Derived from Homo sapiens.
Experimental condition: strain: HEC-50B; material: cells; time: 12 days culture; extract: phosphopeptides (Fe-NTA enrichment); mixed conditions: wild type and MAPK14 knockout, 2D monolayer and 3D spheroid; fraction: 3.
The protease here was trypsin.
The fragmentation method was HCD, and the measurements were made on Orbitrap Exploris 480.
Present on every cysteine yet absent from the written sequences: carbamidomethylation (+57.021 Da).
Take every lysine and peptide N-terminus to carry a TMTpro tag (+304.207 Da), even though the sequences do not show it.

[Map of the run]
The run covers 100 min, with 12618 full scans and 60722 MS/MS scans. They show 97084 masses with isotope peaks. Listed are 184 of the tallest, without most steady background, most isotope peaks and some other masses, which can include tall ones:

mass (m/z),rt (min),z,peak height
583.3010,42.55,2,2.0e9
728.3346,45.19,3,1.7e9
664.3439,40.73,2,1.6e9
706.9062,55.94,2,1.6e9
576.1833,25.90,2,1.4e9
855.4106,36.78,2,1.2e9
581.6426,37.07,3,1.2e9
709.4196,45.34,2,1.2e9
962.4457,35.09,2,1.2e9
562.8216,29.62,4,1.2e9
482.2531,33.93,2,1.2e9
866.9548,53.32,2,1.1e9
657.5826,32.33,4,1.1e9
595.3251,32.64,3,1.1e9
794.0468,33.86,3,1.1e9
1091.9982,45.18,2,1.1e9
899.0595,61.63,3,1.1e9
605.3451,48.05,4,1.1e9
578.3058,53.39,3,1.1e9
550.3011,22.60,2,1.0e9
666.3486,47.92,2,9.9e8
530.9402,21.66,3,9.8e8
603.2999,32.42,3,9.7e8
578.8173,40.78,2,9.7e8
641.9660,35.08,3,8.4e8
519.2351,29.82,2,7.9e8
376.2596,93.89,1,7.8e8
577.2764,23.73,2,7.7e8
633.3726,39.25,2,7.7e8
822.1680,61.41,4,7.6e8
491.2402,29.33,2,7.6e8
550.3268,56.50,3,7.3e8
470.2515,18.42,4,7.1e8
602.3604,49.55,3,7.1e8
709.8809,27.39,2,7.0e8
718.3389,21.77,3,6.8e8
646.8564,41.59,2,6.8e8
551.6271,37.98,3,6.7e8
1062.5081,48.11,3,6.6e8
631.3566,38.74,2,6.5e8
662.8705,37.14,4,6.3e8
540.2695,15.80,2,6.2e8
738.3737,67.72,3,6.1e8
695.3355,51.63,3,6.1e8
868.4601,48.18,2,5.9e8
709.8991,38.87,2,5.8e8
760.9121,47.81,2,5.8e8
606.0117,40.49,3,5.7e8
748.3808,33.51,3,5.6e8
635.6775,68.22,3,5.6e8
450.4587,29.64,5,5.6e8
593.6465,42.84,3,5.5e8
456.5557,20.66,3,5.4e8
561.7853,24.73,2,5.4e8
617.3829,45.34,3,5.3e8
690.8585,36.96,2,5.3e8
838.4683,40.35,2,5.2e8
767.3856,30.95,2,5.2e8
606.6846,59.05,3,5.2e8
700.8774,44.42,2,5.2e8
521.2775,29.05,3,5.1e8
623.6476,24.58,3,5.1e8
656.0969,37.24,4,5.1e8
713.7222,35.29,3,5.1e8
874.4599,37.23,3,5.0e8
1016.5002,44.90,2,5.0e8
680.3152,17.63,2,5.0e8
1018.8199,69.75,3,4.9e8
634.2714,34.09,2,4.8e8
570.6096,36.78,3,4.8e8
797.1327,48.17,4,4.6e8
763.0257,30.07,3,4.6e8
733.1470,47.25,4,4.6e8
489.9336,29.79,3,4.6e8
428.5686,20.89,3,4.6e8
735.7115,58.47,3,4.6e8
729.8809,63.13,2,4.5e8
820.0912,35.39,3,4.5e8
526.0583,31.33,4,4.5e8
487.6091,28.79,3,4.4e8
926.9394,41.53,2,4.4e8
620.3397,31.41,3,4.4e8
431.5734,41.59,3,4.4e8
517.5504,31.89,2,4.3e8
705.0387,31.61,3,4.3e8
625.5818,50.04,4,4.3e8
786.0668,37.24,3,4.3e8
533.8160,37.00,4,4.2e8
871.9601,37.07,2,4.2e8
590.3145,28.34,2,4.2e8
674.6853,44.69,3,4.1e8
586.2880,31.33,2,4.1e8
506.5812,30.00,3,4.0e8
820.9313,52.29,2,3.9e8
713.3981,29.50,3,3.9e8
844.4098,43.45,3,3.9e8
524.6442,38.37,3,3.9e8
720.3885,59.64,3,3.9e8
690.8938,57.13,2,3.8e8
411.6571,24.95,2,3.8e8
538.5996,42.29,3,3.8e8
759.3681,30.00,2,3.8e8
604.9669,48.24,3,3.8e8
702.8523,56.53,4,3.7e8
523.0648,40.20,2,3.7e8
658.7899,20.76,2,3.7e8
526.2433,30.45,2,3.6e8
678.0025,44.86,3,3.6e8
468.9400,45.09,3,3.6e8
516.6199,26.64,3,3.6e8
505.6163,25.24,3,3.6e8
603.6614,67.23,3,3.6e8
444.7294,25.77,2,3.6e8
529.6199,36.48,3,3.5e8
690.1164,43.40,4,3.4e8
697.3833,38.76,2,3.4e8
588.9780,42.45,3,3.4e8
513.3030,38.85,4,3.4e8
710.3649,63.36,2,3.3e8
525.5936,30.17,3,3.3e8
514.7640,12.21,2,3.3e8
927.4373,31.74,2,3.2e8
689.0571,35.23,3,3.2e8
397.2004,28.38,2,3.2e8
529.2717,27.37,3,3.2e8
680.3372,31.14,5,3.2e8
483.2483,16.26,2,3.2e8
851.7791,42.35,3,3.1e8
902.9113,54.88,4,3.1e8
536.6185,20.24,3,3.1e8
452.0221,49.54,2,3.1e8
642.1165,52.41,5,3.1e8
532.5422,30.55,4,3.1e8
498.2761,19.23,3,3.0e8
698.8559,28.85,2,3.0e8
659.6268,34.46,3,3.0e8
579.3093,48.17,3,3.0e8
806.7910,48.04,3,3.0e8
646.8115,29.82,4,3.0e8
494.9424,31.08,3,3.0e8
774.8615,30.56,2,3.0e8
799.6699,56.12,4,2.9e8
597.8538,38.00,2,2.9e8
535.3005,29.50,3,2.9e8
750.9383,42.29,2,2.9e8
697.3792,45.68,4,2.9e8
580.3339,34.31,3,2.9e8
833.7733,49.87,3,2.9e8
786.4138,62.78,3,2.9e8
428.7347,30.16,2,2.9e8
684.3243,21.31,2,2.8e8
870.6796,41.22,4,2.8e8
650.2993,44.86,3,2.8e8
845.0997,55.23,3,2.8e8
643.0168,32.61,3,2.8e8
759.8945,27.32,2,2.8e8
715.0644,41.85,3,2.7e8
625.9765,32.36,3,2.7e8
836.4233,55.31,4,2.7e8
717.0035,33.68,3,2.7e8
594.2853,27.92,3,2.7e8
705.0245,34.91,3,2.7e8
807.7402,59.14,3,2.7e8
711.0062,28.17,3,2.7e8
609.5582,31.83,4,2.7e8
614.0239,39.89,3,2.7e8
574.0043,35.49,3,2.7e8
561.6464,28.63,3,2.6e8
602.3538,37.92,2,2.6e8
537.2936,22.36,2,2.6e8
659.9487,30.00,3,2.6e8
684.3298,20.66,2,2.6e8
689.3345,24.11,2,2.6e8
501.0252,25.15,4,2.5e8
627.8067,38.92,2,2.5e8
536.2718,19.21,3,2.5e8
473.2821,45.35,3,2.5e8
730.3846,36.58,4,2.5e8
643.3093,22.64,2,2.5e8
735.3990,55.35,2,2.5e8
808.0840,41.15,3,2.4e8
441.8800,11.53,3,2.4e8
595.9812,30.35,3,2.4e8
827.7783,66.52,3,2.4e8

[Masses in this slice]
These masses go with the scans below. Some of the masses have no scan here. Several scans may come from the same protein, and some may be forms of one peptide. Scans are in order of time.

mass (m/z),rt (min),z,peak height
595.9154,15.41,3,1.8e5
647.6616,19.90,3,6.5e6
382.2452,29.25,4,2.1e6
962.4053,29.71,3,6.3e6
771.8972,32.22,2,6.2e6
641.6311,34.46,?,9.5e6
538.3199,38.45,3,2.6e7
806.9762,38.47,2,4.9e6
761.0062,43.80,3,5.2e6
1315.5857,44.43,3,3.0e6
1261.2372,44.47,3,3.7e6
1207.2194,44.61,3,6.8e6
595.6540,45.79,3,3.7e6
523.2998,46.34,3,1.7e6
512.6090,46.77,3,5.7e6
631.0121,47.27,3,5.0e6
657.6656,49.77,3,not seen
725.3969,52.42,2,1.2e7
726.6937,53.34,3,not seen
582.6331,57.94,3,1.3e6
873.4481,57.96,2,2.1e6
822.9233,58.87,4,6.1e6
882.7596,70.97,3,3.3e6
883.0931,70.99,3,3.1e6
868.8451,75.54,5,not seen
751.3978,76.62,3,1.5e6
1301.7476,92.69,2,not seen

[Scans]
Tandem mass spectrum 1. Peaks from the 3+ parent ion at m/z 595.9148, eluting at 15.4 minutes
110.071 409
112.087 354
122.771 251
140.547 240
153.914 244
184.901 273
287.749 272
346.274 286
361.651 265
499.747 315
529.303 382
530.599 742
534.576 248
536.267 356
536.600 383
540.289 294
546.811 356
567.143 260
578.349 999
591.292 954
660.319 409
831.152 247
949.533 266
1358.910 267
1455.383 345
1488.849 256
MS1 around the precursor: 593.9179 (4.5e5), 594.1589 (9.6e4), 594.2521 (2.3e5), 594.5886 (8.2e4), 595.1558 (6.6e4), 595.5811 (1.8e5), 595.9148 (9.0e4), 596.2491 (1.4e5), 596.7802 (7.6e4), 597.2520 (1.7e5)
Marked peaks: no assignments
Ranking: unassigned

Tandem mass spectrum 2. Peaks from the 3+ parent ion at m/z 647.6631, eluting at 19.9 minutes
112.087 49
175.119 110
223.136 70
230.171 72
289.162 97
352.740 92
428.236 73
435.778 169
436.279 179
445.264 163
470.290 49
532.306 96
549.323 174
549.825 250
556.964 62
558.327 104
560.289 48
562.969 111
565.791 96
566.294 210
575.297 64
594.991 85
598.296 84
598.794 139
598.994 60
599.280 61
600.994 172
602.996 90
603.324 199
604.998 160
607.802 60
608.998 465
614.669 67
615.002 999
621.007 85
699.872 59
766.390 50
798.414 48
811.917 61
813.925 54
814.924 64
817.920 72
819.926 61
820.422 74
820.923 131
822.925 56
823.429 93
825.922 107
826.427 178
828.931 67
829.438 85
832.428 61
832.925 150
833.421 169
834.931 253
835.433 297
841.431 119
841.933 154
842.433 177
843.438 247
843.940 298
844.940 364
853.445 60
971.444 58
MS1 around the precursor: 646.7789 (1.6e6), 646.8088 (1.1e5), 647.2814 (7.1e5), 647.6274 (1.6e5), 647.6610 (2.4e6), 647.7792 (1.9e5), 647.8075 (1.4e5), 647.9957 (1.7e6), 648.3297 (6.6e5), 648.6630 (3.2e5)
Marked peaks: 175.119 = y1 +R; 289.162 = y2 +N; 445.264 = y3 +R; 223.136 = y3^2; 560.289 = y4 +D; 428.236 = y3-17; 699.872 = b8-98^2; 615.002 = precursor-98^3; 112.087 = Imm-R-17
Ranking:
1. KS[+79.9663]SSSSEDRNR: 20%
2. KSSSSS[+79.9663]EDRNR: 20%
3. KSSS[+79.9663]SSEDRNR: 15%
4. KSSSS[+79.9663]SEDRNR: 15%
The peaks do not settle the modification site.

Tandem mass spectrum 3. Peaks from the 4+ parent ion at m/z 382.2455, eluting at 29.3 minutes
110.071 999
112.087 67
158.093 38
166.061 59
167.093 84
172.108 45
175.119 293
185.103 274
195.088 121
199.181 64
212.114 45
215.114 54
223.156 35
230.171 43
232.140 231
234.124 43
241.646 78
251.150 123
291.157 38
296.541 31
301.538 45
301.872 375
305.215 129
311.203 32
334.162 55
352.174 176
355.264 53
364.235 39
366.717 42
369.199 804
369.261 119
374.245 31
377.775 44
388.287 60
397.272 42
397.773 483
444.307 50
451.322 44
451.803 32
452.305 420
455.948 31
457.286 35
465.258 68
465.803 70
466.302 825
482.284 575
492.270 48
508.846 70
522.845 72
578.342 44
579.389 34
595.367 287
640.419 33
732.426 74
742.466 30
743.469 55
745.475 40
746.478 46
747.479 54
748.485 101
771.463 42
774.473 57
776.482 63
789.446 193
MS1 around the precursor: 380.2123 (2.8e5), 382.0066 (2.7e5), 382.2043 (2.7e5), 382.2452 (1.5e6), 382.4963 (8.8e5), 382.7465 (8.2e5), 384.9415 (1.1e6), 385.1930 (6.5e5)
Marked peaks: 175.119 = y1 +R; 232.140 = y2 +G; 369.199 = y3 +H; 185.103 = y3^2; 482.284 = y4 +I; 241.646 = y4^2; 595.367 = y5 +L; 732.426 = y6 +H; 366.717 = y6^2; 789.446 = y7 +G; 369.261 = b1^2 +K; 397.773 = b2^2 +G; 466.302 = b3^2 +H; 311.203 = b3^3; 522.845 = b4^2 +L; 579.389 = b5^2 +I; 158.093 = y1-17; 215.114 = y2-17; 352.174 = y3-17; 465.258 = y4-17; 578.342 = y5-17; 167.093 = GH-28 internal; 195.088 = GH internal; 223.156 = HL-28 internal; 251.150 = HL internal; 364.235 = HLI internal; 110.071 = Imm-H; 112.087 = Imm-R-17; 305.215 = intact tag
Ranking:
1. KGHLIHGR: 99%

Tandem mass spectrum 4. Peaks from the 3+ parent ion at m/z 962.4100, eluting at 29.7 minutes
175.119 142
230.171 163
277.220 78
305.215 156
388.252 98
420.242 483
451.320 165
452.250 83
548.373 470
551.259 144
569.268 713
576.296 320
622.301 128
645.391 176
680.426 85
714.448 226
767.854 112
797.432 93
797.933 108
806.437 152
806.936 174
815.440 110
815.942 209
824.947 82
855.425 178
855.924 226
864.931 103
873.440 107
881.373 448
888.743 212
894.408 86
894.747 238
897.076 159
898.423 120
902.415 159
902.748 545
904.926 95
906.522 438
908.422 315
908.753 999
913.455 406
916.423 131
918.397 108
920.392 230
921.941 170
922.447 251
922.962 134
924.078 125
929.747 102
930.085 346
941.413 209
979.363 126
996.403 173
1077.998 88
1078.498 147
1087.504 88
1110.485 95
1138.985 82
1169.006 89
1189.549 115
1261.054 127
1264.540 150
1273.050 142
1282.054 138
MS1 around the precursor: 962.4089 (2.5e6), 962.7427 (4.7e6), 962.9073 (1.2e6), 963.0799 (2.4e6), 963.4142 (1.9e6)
Marked peaks: 175.119 = y1 +R; 569.268 = y5; 452.250 = b1 +M[+15.9949]; 551.259 = y5-18; 996.403 = y9-98; 767.854 = y13-98^2; 1189.549 = b10-64; 929.747 = precursor-98^3; 305.215 = intact tag
Ranking:
1. M[+15.9949]GPSGGEGMEPERRDS[+79.9663]QDGSSYR: 60%
2. M[+15.9949]GPS[+79.9663]GGEGMEPERRDSQDGSSYR: 20%
The peaks do not settle the modification site.

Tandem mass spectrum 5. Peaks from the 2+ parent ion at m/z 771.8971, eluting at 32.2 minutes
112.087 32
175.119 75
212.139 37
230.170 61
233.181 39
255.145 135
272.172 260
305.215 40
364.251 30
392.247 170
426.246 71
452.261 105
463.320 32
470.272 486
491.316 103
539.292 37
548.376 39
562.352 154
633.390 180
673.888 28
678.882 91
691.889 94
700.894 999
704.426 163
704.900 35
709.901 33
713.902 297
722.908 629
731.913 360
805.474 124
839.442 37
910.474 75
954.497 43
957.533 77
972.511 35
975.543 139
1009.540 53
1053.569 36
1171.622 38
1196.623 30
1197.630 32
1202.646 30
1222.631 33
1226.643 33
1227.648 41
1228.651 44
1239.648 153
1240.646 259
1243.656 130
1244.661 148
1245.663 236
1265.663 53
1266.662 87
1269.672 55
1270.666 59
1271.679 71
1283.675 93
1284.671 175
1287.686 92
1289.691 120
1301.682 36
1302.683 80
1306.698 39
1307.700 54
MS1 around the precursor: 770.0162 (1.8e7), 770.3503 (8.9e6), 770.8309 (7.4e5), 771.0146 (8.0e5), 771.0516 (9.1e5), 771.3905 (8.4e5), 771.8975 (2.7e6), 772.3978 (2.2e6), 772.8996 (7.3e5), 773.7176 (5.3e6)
Marked peaks: 175.119 = y1 +R; 272.172 = y2 +P; 470.272 = y4 +PT; 392.247 = b1 +S; 491.316 = b2 +V; 562.352 = b3 +A; 633.390 = b4 +A; 704.426 = b5 +A; 805.474 = b6 +T; 255.145 = y2-17; 452.261 = y4-18; 539.292 = y5-98; 954.497 = y10-98; 1053.569 = y11-98; 975.543 = b8-98; 364.251 = a1; 463.320 = a2; 722.908 = precursor-98^2; 112.087 = Imm-R-17; 305.215 = intact tag
Ranking:
1. SVAAATTS[+79.9663]PTPR: 98%

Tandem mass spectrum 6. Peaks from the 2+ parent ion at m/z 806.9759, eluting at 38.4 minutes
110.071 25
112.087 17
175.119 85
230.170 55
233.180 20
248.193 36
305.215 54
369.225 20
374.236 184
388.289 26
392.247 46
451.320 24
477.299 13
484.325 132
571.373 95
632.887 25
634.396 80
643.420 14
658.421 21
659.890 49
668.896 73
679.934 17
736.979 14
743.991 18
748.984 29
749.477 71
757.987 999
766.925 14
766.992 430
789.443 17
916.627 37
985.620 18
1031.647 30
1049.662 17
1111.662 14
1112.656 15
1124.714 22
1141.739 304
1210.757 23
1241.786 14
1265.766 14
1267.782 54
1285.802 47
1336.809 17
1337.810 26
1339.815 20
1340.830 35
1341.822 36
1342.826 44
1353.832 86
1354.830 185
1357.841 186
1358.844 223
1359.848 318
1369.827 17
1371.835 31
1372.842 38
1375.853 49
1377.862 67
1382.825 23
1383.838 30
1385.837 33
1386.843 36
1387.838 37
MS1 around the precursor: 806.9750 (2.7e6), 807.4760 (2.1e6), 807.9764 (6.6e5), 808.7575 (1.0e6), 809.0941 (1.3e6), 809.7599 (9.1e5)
Marked peaks: 175.119 = y1 +R; 484.325 = y4 +PIV; 916.627 = y5 +K; 1141.739 = y7 +PQ; 571.373 = y7^2; 1124.714 = y7-17; 1031.647 = b4-98; 1241.786 = b6-98; 757.987 = precursor-98^2; 658.421 = PQK internal; 112.087 = Imm-R-17; 305.215 = intact tag
Ranking:
1. S[+79.9663]PQKPIVR: 99%

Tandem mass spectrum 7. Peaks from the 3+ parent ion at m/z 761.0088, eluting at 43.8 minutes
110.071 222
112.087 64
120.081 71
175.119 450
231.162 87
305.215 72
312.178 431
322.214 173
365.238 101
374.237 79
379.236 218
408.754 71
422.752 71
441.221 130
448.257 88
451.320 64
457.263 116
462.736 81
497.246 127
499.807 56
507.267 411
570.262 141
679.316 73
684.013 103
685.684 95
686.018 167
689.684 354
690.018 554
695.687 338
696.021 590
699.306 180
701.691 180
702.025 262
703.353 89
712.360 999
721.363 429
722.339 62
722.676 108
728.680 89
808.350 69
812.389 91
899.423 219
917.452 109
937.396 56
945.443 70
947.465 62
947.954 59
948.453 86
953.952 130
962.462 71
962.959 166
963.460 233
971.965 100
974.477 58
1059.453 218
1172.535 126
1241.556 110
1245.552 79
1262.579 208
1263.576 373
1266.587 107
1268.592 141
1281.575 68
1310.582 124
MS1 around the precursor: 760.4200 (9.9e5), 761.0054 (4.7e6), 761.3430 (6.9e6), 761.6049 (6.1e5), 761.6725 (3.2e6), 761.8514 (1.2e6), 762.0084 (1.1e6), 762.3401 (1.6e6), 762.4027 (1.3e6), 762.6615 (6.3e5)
Marked peaks: 175.119 = y1 +R; 312.178 = y2 +H; 441.221 = y3 +E; 570.262 = y4 +E; 699.306 = y5 +E; 812.389 = y6 +I; 899.423 = y7 +S; 1059.453 = y8 +C; 1172.535 = y9 +L; 231.162 = b1^2 +R; 1241.556 = y10-98; 322.214 = b3-98^2; 379.236 = b4-98^2; 422.752 = b5-98^2; 462.736 = b5-18^2; 110.071 = Imm-H; 112.087 = Imm-R-17; 305.215 = intact tag
Ranking:
1. RLS[+79.9663]NSS[+79.9663]LCSIEEEHR: 80%
2. RLS[+79.9663]NS[+79.9663]SLCSIEEEHR: 15%
The peaks do not settle the modification site.

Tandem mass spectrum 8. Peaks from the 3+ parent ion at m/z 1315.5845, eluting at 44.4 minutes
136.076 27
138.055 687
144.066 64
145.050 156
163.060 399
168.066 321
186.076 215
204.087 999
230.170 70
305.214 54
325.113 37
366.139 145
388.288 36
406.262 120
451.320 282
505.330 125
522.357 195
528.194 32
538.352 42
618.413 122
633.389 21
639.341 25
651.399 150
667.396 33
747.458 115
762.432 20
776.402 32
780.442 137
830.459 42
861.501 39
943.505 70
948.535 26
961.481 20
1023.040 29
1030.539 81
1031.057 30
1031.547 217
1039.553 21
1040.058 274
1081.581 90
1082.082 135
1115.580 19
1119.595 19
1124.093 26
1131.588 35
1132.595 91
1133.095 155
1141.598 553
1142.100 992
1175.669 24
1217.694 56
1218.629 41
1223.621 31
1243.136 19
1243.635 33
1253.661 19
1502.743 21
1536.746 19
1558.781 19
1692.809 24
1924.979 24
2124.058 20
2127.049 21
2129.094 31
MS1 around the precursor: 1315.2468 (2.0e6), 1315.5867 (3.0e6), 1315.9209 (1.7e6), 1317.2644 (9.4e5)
Marked peaks: 451.320 = y1 +K; 522.357 = y2 +A; 651.399 = y3 +E; 780.442 = y4 +E; 943.505 = y5 +Y; 1030.539 = y6 +S; 1131.588 = y7 +T; 406.262 = b1 +T; 505.330 = b2 +V; 618.413 = b3 +L; 747.458 = b4 +E; 861.501 = b5 +N; 948.535 = b6 +S; 633.389 = y3-18; 762.432 = y4-18; 1119.595 = b8-17; 138.055 = ox HexNAc fragment; 144.066 = ox HexNAc fragment; 168.066 = ox HexNAc-2H2O; 186.076 = ox HexNAc-H2O; 204.087 = ox HexNAc; 366.139 = ox HexHexNAc; 528.194 = ox Hex2HexNAc; 1040.058 = Y0^2; 1141.598 = Y1^2; 1243.136 = Y2^2; 136.076 = Imm-Y; 305.214 = intact tag; 1031.547 = y6 isotope; 1132.595 = y7 isotope; 1142.100 = Y1^2 isotope; 1243.635 = Y2^2 isotope
Ranking:
1. TVLEN[+1864.6342]STSYEEAK as its M+1 isotope: 90%

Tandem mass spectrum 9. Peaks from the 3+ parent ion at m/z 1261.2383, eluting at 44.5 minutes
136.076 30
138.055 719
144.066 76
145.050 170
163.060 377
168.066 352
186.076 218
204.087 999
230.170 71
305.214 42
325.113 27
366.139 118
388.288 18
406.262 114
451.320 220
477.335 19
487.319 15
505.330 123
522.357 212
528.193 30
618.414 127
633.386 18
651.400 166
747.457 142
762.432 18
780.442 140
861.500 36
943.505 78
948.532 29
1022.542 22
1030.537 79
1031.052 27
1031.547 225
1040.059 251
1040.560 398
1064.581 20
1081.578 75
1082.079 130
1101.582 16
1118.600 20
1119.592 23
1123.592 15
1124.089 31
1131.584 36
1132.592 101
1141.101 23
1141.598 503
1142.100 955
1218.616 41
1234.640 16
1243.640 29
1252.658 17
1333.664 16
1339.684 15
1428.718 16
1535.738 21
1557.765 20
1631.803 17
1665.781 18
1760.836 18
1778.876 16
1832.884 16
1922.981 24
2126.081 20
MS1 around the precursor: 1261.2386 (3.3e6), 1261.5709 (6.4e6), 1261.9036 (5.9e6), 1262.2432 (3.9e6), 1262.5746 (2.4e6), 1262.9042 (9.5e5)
Marked peaks: 451.320 = y1 +K; 522.357 = y2 +A; 651.400 = y3 +E; 780.442 = y4 +E; 943.505 = y5 +Y; 1030.537 = y6 +S; 1131.584 = y7 +T; 1218.616 = y8 +S; 406.262 = b1 +T; 505.330 = b2 +V; 618.414 = b3 +L; 747.457 = b4 +E; 861.500 = b5 +N; 948.532 = b6 +S; 1428.718 = b10; 1557.765 = b11 +E; 633.386 = y3-18; 762.432 = y4-18; 487.319 = b2-18; 1118.600 = b8-18; 1119.592 = b8-17; 477.335 = a2; 138.055 = ox HexNAc fragment; 144.066 = ox HexNAc fragment; 168.066 = ox HexNAc-2H2O; 186.076 = ox HexNAc-H2O; 204.087 = ox HexNAc; 366.139 = ox HexHexNAc; 528.193 = ox Hex2HexNAc; 1040.059 = Y0^2; 1141.598 = Y1^2; 136.076 = Imm-Y; 305.214 = intact tag; 1040.560 = Y0^2 isotope; 1142.100 = Y1^2 isotope
Ranking:
1. TVLEN[+1702.5813]STSYEEAK: 90%

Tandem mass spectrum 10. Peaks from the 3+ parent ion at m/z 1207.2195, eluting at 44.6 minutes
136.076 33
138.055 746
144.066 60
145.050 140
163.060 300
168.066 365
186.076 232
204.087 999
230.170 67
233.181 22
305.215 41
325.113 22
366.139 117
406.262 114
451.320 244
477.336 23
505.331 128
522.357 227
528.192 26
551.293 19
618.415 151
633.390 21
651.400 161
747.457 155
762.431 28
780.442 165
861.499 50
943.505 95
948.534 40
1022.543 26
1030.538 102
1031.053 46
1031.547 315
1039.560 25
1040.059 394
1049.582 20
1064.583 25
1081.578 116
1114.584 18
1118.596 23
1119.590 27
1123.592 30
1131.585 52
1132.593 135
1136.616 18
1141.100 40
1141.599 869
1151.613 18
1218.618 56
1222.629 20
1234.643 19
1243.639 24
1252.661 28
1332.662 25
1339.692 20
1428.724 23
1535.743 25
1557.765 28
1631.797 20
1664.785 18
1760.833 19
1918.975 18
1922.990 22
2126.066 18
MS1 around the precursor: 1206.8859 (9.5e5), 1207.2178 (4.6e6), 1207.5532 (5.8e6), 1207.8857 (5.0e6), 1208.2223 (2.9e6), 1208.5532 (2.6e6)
Marked peaks: 451.320 = y1 +K; 522.357 = y2 +A; 651.400 = y3 +E; 780.442 = y4 +E; 943.505 = y5 +Y; 1030.538 = y6 +S; 1131.585 = y7 +T; 1218.618 = y8 +S; 1332.662 = y9 +N; 406.262 = b1 +T; 505.331 = b2 +V; 618.415 = b3 +L; 747.457 = b4 +E; 861.499 = b5 +N; 948.534 = b6 +S; 1049.582 = b7 +T; 1136.616 = b8 +S; 1428.724 = b10 +YE; 1557.765 = b11 +E; 633.390 = y3-18; 762.431 = y4-18; 1118.596 = b8-18; 1119.590 = b8-17; 477.336 = a2; 138.055 = ox HexNAc fragment; 144.066 = ox HexNAc fragment; 168.066 = ox HexNAc-2H2O; 186.076 = ox HexNAc-H2O; 204.087 = ox HexNAc; 366.139 = ox HexHexNAc; 528.192 = ox Hex2HexNAc; 1040.059 = Y0^2; 1141.599 = Y1^2; 136.076 = Imm-Y; 305.215 = intact tag
Ranking:
1. TVLEN[+1540.5285]STSYEEAK: 90%

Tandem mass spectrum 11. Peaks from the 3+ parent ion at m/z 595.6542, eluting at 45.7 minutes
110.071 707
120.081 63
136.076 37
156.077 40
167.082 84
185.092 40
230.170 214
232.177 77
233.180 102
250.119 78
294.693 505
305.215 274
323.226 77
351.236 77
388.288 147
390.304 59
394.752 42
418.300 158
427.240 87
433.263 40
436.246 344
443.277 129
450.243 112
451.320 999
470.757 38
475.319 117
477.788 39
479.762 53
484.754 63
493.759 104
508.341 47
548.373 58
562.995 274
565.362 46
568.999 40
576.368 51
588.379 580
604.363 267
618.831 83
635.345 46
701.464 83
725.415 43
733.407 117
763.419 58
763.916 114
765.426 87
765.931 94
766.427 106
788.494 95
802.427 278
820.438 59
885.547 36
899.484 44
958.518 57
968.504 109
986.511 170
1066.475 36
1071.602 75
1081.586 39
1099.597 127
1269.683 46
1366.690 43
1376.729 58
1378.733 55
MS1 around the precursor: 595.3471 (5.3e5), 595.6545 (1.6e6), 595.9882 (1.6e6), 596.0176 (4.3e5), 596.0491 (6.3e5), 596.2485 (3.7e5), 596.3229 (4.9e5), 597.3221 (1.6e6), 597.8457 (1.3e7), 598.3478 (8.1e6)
Marked peaks: 451.320 = y1 +K; 588.379 = y2 +H; 294.693 = y2^2; 701.464 = y3 +L; 351.236 = y3^2; 788.494 = y4 +S; 394.752 = y4^2; 885.547 = y5 +P; 443.277 = y5^2; 418.300 = b1 +L; 475.319 = b2 +G; 604.363 = b3 +E; 733.407 = b4 +E; 477.788 = y6-98^2; 1269.683 = y9-98; 635.345 = y9-98^2; 802.427 = b5-98; 899.484 = b6-98; 986.511 = b7-98; 1066.475 = b7-18; 1099.597 = b8-98; 618.831 = b9-98^2; 390.304 = a1; 576.368 = a3; 562.995 = precursor-98^3; 167.082 = PS-18 internal; 185.092 = PS internal; 110.071 = Imm-H; 305.215 = intact tag
Ranking:
1. LGEES[+79.9663]PSLHK: 99%

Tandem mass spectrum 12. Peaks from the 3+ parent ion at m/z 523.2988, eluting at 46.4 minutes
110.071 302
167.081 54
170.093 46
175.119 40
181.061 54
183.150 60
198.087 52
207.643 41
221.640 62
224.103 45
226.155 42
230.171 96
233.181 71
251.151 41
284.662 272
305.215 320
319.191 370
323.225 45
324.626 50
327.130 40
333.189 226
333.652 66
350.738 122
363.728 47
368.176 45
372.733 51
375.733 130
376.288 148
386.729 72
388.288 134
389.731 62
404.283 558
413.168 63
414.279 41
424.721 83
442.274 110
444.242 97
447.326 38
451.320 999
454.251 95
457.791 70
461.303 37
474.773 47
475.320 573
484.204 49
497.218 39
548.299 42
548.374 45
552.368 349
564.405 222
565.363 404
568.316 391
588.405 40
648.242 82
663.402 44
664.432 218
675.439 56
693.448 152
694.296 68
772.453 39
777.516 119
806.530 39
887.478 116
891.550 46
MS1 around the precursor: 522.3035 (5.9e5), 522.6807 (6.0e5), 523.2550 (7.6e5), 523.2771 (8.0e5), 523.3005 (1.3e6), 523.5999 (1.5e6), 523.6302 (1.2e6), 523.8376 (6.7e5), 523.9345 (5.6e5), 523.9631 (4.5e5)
Marked peaks: 451.320 = y1 +K; 552.368 = y2 +T; 389.731 = y4^2 +EP; 454.251 = y5^2 +E; 568.316 = y7^2 +DL; 548.299 = b2 +QD; 305.215 = intact tag
Ranking:
1. QDLEEPTK: 80%
2. QDLEPETK: 15%
These differ by one swap of neighbours.

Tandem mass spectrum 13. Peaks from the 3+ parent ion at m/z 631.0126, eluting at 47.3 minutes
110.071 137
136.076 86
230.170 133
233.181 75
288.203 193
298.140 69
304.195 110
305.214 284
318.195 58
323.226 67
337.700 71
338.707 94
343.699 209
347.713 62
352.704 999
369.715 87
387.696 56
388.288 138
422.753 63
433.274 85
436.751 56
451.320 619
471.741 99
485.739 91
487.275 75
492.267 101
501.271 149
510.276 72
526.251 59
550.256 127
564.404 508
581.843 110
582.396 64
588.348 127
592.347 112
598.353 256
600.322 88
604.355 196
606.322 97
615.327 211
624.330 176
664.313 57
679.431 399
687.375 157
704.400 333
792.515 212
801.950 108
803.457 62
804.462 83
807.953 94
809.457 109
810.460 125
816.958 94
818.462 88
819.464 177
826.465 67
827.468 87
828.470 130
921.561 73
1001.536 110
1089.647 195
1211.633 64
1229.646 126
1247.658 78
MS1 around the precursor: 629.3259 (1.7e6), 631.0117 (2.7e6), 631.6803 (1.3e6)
Marked peaks: 451.320 = y1 +K; 564.404 = y2 +L; 679.431 = y3 +D; 792.515 = y4 +L; 921.561 = y5 +E; 1089.647 = y7 +PA; 318.195 = b3^2 +RSS; 485.739 = b6^2 +S[+79.9663]PA; 550.256 = b7^2 +E; 664.313 = b9^2 +LD; 704.400 = b4-98; 352.704 = b4-98^2; 436.751 = b6-98^2; 1001.536 = b7-98; 501.271 = b7-98^2; 1229.646 = b9-98; 615.327 = b9-98^2; 598.353 = precursor-98^3; 298.140 = PAE internal; 526.251 = PAELD internal; 305.214 = intact tag
Ranking:
1. RSSS[+79.9663]PAELDLK: 98%

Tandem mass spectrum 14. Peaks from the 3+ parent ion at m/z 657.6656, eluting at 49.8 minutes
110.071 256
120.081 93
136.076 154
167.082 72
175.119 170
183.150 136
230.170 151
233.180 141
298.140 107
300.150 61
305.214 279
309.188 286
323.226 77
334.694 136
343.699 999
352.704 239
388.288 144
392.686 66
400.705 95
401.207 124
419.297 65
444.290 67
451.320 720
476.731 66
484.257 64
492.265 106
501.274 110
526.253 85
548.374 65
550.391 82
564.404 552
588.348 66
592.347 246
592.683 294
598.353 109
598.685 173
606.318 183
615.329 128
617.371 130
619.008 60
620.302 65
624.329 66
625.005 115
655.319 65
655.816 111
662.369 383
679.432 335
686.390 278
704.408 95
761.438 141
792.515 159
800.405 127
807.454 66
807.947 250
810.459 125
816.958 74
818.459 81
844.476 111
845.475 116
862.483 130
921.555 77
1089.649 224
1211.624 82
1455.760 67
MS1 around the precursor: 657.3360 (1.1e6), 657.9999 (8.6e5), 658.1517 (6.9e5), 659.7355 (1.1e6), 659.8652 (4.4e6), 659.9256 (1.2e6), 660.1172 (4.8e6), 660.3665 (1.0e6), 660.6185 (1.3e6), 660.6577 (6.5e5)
Compared with scan 13, this peptide measures about 79.96 Da heavier. Recurring here: scan 13's y1, y2, y3, y4, y5 and y7.
Marked peaks: 451.320 = y1 +K; 564.404 = y2 +L; 679.432 = y3 +D; 792.515 = y4 +L; 921.555 = y5 +E; 1089.649 = y7 +PA; 617.371 = b3-98; 309.188 = b3-98^2; 392.686 = b4-98^2; 476.731 = b6-98^2; 625.005 = precursor-98^3; 298.140 = PAE internal; 526.253 = PAELD internal; 305.214 = intact tag
Ranking:
1. RSS[+79.9663]S[+79.9663]PAELDLK: 75%
2. RS[+79.9663]SS[+79.9663]PAELDLK: 25%
The peaks do not settle the modification site.

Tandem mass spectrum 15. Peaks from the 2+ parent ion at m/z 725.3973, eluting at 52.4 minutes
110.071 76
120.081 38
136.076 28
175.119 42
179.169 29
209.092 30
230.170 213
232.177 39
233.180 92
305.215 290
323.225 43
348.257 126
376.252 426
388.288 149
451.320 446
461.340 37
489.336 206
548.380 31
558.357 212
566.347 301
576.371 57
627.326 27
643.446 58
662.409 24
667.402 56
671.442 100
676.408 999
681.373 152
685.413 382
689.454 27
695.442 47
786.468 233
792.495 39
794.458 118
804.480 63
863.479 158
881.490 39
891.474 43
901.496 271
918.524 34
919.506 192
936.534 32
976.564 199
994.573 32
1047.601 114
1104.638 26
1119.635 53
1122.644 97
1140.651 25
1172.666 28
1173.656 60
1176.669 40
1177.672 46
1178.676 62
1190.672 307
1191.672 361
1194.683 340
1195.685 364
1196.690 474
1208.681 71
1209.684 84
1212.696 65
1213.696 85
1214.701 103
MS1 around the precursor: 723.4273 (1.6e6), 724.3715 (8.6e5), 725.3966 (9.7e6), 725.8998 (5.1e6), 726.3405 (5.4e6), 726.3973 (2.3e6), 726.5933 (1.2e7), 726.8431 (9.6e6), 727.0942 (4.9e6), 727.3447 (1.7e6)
Marked peaks: 451.320 = y1 +K; 566.347 = y2 +D; 681.373 = y3 +D; 794.458 = y4 +L; 376.252 = b1 +A; 489.336 = b2 +L; 863.479 = y5-98; 976.564 = y6-98; 558.357 = b3-98; 671.442 = b4-98; 786.468 = b5-98; 901.496 = b6-98; 348.257 = a1; 461.340 = a2; 676.408 = precursor-98^2; 305.215 = intact tag
Ranking:
1. ALS[+79.9663]LDDK: 99%

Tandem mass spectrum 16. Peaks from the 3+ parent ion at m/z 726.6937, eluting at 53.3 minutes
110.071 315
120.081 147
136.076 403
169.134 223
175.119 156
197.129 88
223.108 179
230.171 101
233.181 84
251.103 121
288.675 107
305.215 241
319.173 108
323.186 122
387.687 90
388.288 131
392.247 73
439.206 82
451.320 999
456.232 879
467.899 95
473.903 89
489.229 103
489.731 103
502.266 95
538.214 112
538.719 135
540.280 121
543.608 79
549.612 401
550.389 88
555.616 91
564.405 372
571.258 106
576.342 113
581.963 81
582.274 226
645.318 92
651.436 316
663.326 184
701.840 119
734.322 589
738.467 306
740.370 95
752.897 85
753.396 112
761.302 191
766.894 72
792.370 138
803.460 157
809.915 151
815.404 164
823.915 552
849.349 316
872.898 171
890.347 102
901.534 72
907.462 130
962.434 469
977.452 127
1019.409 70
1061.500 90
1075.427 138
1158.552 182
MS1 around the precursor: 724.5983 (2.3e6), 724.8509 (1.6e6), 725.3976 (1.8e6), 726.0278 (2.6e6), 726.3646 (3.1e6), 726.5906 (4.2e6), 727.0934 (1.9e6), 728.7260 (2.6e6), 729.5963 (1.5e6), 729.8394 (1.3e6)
Marked peaks: 451.320 = y1 +K; 564.405 = y2 +L; 651.436 = y3 +S; 738.467 = y4 +S; 901.534 = y5 +Y; 392.247 = b1 +S; 761.302 = b4 +S[+79.9663]SD; 890.347 = b5 +E; 1075.427 = b7 +QG; 663.326 = b4-98; 792.370 = b5-98; 977.452 = b7-98; 136.076 = Imm-Y; 305.215 = intact tag
Ranking:
1. SS[+79.9663]SDEQGLSYSSLK as its M+2 isotope: 55%
2. SSS[+79.9663]DEQGLSYSSLK as its M+2 isotope: 40%
The peaks do not settle the modification site.

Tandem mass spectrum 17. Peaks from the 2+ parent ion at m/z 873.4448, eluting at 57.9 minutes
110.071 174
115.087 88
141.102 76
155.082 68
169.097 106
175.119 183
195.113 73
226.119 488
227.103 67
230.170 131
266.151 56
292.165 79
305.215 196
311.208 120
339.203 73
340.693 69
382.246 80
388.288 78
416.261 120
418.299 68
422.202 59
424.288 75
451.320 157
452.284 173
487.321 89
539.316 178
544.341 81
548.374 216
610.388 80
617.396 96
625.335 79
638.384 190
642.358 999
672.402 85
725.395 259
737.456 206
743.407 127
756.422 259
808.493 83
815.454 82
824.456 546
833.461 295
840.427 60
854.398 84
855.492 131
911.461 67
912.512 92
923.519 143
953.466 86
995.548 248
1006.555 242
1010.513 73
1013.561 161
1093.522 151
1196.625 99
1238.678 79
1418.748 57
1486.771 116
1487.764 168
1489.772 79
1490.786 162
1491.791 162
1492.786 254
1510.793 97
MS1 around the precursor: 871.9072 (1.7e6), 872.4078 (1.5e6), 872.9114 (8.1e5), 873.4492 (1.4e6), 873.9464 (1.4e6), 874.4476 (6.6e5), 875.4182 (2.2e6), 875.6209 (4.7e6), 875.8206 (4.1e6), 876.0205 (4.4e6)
Marked peaks: 175.119 = y1 +R; 416.261 = y3 +LQ; 642.358 = y5 +PE; 452.284 = b1 +F; 539.316 = b2 +S; 638.384 = b3 +V; 737.456 = b4 +V; 808.493 = b5 +A; 923.519 = b6 +D; 625.335 = y5-17; 725.395 = y6-98; 840.427 = y7-98; 911.461 = y8-98; 1196.625 = y11-98; 1006.555 = b7-98; 424.288 = a1; 610.388 = a3; 824.456 = precursor-98^2; 227.103 = PE internal; 305.215 = intact tag
Ranking:
1. FSVVADT[+79.9663]PELQR: 99%

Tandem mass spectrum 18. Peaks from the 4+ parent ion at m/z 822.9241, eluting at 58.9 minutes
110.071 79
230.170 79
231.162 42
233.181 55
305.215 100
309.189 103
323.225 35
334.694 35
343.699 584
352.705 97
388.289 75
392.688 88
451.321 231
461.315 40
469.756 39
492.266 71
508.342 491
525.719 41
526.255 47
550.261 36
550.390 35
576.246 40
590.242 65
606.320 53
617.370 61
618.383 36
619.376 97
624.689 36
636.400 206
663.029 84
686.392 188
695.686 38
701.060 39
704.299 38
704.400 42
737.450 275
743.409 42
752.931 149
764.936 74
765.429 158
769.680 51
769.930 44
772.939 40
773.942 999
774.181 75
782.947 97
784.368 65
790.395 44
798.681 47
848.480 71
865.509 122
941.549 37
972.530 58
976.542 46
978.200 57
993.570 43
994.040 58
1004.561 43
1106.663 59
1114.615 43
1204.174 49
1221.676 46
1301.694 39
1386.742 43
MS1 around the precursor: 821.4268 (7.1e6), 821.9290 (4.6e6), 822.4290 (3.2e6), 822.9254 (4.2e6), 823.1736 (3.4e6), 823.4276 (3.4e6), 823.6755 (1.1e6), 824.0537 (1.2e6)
Marked peaks: 451.321 = y1 +K; 508.342 = y2 +G; 636.400 = y3 +Q; 737.450 = y4 +T; 865.509 = y5 +Q; 993.570 = y6 +Q; 1221.676 = y8 +DL; 941.549 = y11^2 +LKD; 1204.174 = y16^2; 461.315 = b1 +R; 231.162 = b1^2; 525.719 = b6^2; 590.242 = b7^2 +E; 704.299 = b9^2 +LD; 619.376 = y3-17; 848.480 = y5-17; 976.542 = y6-17; 617.370 = b3-98; 309.189 = b3-98^2; 784.368 = b4-98; 392.688 = b4-98^2; 526.255 = PAELD internal; 305.215 = intact tag
Ranking:
1. RSS[+79.9663]S[+79.9663]PAELDLKDDLQQTQGK: 50%
2. RS[+79.9663]SS[+79.9663]PAELDLKDDLQQTQGK: 45%
The peaks do not settle the modification site.

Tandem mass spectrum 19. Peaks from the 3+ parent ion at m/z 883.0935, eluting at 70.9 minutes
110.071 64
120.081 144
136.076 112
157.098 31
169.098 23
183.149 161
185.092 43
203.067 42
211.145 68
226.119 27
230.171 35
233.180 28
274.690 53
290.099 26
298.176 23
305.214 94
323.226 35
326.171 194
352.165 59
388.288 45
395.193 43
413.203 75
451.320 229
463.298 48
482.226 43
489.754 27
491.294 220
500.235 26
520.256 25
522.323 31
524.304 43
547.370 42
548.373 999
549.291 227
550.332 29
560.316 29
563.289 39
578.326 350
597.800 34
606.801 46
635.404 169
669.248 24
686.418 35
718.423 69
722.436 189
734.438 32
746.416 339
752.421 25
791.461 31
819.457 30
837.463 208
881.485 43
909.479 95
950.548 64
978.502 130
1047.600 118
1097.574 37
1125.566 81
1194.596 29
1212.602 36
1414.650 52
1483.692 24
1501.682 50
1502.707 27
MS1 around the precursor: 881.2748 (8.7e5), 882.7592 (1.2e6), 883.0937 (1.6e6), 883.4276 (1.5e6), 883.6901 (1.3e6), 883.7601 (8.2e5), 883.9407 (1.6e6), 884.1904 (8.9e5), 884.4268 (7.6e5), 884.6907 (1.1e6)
Marked peaks: 451.320 = y1 +K; 548.373 = y2 +P; 274.690 = y2^2; 635.404 = y3 +S; 722.436 = y4 +S; 837.463 = y5 +D; 950.548 = y6 +L; 1047.600 = y7 +P; 524.304 = y7^2; 491.294 = b1 +W; 578.326 = b2 +S; 746.416 = b4 +PA; 909.479 = b5 +Y; 819.457 = y5-18; 560.316 = b2-18; 978.502 = b6-98; 1125.566 = b7-98; 1212.602 = b8-98; 1414.650 = b10-98; 1501.682 = b11-98; 463.298 = a1; 550.332 = a2; 718.423 = a4; 881.485 = a5; 157.098 = SP-28 internal; 169.098 = PA internal; 183.149 = PL-28 internal; 185.092 = SP internal; 203.067 = SD internal; 211.145 = PL internal; 290.099 = SSD internal; 298.176 = SPL internal; 326.171 = PLD internal; 413.203 = DSPL internal; 500.235 = PLDSS internal; 120.081 = Imm-F; 136.076 = Imm-Y; 305.214 = intact tag
Ranking:
1. WSPAYS[+79.9663]FSSDSPLDSSPK as its M+1 isotope: 98%

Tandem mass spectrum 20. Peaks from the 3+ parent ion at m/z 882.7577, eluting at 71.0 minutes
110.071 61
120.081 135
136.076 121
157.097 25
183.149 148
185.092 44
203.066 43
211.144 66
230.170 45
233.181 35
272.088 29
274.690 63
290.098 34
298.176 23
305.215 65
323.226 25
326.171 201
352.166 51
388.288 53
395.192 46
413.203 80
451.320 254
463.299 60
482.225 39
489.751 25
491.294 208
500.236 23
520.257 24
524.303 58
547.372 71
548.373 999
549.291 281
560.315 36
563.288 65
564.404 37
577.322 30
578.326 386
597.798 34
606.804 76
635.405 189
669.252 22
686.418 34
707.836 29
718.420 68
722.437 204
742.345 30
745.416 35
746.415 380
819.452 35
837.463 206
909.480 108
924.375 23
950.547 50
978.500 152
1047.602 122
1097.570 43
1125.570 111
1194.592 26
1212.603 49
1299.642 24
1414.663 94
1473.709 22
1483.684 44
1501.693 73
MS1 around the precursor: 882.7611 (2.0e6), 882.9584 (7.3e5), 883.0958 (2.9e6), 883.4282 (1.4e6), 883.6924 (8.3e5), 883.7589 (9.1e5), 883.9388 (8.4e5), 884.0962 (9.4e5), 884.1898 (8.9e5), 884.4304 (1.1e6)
Marked peaks: 451.320 = y1 +K; 548.373 = y2 +P; 274.690 = y2^2; 635.405 = y3 +S; 722.437 = y4 +S; 837.463 = y5 +D; 950.547 = y6 +L; 1047.602 = y7 +P; 524.303 = y7^2; 491.294 = b1 +W; 578.326 = b2 +S; 746.415 = b4 +PA; 909.480 = b5 +Y; 819.452 = y5-18; 560.315 = b2-18; 978.500 = b6-98; 1125.570 = b7-98; 1212.603 = b8-98; 1299.642 = b9-98; 1414.663 = b10-98; 1501.693 = b11-98; 463.299 = a1; 718.420 = a4; 157.097 = SP-28 internal; 183.149 = PL-28 internal; 185.092 = SP internal; 203.066 = SD internal; 211.144 = PL internal; 272.088 = SSD-18 internal; 290.098 = SSD internal; 298.176 = SPL internal; 326.171 = PLD internal; 413.203 = DSPL internal; 500.236 = PLDSS internal; 120.081 = Imm-F; 136.076 = Imm-Y; 305.215 = intact tag
Ranking:
1. WSPAYS[+79.9663]FSSDSPLDSSPK: 99%

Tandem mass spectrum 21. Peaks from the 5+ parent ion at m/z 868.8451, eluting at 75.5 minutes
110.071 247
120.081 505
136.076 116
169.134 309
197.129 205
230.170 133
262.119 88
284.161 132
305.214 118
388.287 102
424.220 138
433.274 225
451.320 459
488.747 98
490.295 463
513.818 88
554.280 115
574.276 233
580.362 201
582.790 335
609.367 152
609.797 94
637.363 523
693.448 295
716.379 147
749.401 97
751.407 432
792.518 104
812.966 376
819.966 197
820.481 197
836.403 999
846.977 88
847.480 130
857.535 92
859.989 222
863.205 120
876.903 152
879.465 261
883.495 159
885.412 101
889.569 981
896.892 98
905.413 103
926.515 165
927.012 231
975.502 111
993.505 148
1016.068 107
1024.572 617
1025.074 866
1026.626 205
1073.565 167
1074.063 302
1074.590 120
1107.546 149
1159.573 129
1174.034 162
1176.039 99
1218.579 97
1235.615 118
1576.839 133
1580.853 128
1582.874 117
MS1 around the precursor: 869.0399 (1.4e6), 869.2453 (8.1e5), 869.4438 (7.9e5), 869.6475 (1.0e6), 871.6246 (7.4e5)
Marked peaks: 451.320 = y1 +K; 580.362 = y2 +E; 693.448 = y3 +L; 792.518 = y4 +V; 889.569 = y5 +P; 1026.626 = y6 +H; 513.818 = y6^2; 812.966 = y12^2; 975.502 = y15^2 +SAS[+79.9663]; 1073.565 = y17^2 +PV; 433.274 = b2 +GA; 490.295 = b3 +G; 637.363 = b4 +F; 751.407 = b5 +N; 879.465 = b6 +Q; 993.505 = b7 +N; 1107.546 = b8 +N; 1235.615 = b10 +GA; 847.480 = y13-98^2; 926.515 = y15-98^2; 1024.572 = y17-98^2; 1218.579 = b10-17; 609.367 = a4; 169.134 = VP-28 internal; 197.129 = VP internal; 262.119 = FN internal; 284.161 = PVS internal; 110.071 = Imm-H; 120.081 = Imm-F; 305.214 = intact tag; 927.012 = y15-98^2 isotope; 1025.074 = y17-98^2 isotope; 1074.063 = y17^2 isotope
Ranking:
1. GAGFNQNNGAGSENFGLGVVPVSAS[+79.9663]PSSVEVHPVLEK: 95%

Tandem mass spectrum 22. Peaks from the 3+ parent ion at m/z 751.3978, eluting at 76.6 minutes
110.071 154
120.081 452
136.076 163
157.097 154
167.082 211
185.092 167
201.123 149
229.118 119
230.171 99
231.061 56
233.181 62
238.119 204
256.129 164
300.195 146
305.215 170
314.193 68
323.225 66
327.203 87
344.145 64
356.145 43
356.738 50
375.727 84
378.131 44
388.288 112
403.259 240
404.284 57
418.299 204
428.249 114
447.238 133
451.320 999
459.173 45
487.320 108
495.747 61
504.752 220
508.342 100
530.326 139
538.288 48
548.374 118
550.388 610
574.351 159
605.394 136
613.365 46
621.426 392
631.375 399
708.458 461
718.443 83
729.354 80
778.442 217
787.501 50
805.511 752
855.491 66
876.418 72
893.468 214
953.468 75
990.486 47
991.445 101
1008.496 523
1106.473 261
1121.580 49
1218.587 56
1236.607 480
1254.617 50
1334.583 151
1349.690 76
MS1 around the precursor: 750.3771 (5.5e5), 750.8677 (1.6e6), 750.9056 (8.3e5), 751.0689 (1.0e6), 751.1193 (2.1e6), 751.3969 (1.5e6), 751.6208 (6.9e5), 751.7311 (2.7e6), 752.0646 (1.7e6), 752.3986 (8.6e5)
Marked peaks: 451.320 = y1 +K; 550.388 = y2 +V; 621.426 = y3 +A; 708.458 = y4 +S; 805.511 = y5 +P; 403.259 = y5^2; 631.375 = y9^2; 418.299 = b1 +L; 729.354 = b4 +S[+79.9663]SG; 876.418 = b5 +F; 991.445 = b6 +D; 1106.473 = b7 +D; 1334.583 = b9 +ID; 787.501 = y5-18; 487.320 = b2-98; 574.351 = b3-98; 778.442 = b5-98; 893.468 = b6-98; 1008.496 = b7-98; 1121.580 = b8-98; 1236.607 = b9-98; 1349.690 = b10-98; 157.097 = PS-28 internal; 167.082 = PS-18 internal; 185.092 = PS internal; 201.123 = DI-28 internal; 229.118 = DI internal; 231.061 = DD internal; 238.119 = PSA-18 internal; 256.129 = PSA internal; 344.145 = DDI internal; 378.131 = FDD internal; 459.173 = DDID internal; 120.081 = Imm-F; 305.215 = intact tag
Ranking:
1. LS[+79.9663]SGFDDIDLPSAVK: 70%
2. LSS[+79.9663]GFDDIDLPSAVK: 25%
The peaks do not settle the modification site.

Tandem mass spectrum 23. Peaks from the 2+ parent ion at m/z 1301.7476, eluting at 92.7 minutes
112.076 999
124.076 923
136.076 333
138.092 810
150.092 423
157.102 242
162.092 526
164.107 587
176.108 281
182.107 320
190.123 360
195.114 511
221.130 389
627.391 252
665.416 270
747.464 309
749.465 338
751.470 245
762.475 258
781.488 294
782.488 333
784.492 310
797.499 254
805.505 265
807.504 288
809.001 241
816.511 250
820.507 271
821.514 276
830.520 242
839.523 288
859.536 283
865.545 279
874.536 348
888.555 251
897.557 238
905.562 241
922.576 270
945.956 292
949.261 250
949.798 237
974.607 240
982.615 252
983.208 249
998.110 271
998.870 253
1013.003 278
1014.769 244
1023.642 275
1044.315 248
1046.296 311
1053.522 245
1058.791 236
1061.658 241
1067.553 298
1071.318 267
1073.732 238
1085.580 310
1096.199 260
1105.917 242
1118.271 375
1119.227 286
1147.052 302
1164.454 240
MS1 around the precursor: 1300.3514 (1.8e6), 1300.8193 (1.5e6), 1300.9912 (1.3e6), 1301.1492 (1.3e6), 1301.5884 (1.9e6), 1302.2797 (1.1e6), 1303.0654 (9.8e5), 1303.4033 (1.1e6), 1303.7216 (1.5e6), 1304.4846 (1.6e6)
Marked peaks: no assignments
Ranking: no confident match

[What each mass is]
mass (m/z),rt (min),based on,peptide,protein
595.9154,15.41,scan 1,not assigned,-
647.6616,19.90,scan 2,KS[+79.9663]SSSSEDRNR (only a guess),"BRAF, if the peptide is right"
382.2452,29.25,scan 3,KGHLIHGR,ASAH1
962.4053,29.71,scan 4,M[+15.9949]GPSGGEGMEPERRDS[+79.9663]QDGSSYR (uncertain),"LASP1, if the peptide is right"
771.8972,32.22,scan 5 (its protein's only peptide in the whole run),SVAAATTS[+79.9663]PTPR,ZNF652 (rests on one peptide)
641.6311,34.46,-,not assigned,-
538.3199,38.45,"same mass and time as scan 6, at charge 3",S[+79.9663]PQKPIVR,BRAF
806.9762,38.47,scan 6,S[+79.9663]PQKPIVR,BRAF
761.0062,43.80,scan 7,RLS[+79.9663]NSS[+79.9663]LCSIEEEHR (site uncertain),RALGAPA2
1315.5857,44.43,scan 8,TVLEN[+1864.6342]STSYEEAK as its M+1 isotope,ASAH1
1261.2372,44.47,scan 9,TVLEN[+1702.5813]STSYEEAK,ASAH1
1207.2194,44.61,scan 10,TVLEN[+1540.5285]STSYEEAK,ASAH1
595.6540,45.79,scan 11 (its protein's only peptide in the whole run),LGEES[+79.9663]PSLHK,DUS2 (rests on one peptide)
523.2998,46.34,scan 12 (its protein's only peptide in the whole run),QDLEEPTK (uncertain),"RARB, if the peptide is right (rests on one peptide)"
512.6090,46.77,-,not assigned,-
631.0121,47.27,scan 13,RSSS[+79.9663]PAELDLK,RALGAPA2
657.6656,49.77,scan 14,RSS[+79.9663]S[+79.9663]PAELDLK (site uncertain),RALGAPA2
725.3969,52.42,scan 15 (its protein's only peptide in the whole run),ALS[+79.9663]LDDK,INPP5E (rests on one peptide)
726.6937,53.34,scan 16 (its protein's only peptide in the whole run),SS[+79.9663]SDEQGLSYSSLK as its M+2 isotope (site uncertain),IL1RAP (rests on one peptide)
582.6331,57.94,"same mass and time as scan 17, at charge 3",FSVVADT[+79.9663]PELQR,LASP1
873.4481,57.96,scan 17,FSVVADT[+79.9663]PELQR,LASP1
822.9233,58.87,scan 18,RSS[+79.9663]S[+79.9663]PAELDLKDDLQQTQGK (site uncertain),RALGAPA2
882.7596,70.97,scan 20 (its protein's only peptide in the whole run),WSPAYS[+79.9663]FSSDSPLDSSPK,DAGLB (rests on one peptide)
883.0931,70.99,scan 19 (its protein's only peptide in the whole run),WSPAYS[+79.9663]FSSDSPLDSSPK as its M+1 isotope,DAGLB (rests on one peptide)
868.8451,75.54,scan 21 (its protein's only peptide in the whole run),GAGFNQNNGAGSENFGLGVVPVSAS[+79.9663]PSSVEVHPVLEK,YTHDF3 (rests on one peptide)
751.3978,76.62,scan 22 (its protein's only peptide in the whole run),LS[+79.9663]SGFDDIDLPSAVK (site uncertain),PKP3 (rests on one peptide)
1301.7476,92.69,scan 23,not assigned,-

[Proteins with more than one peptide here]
- Scans 3, 8, 9 and 10: 2 peptides of Acid ceramidase (ASAH1, Q13510). These scans cover residues 152-159 and 255-267 of its 395 residues.
- Scans 7, 13, 14 and 18: 3 peptides of Ral GTPase-activating protein subunit alpha-2 (RALGAPA2, Q2PPJ7). These scans cover residues 371-385 and 818-837 of its 1873 residues.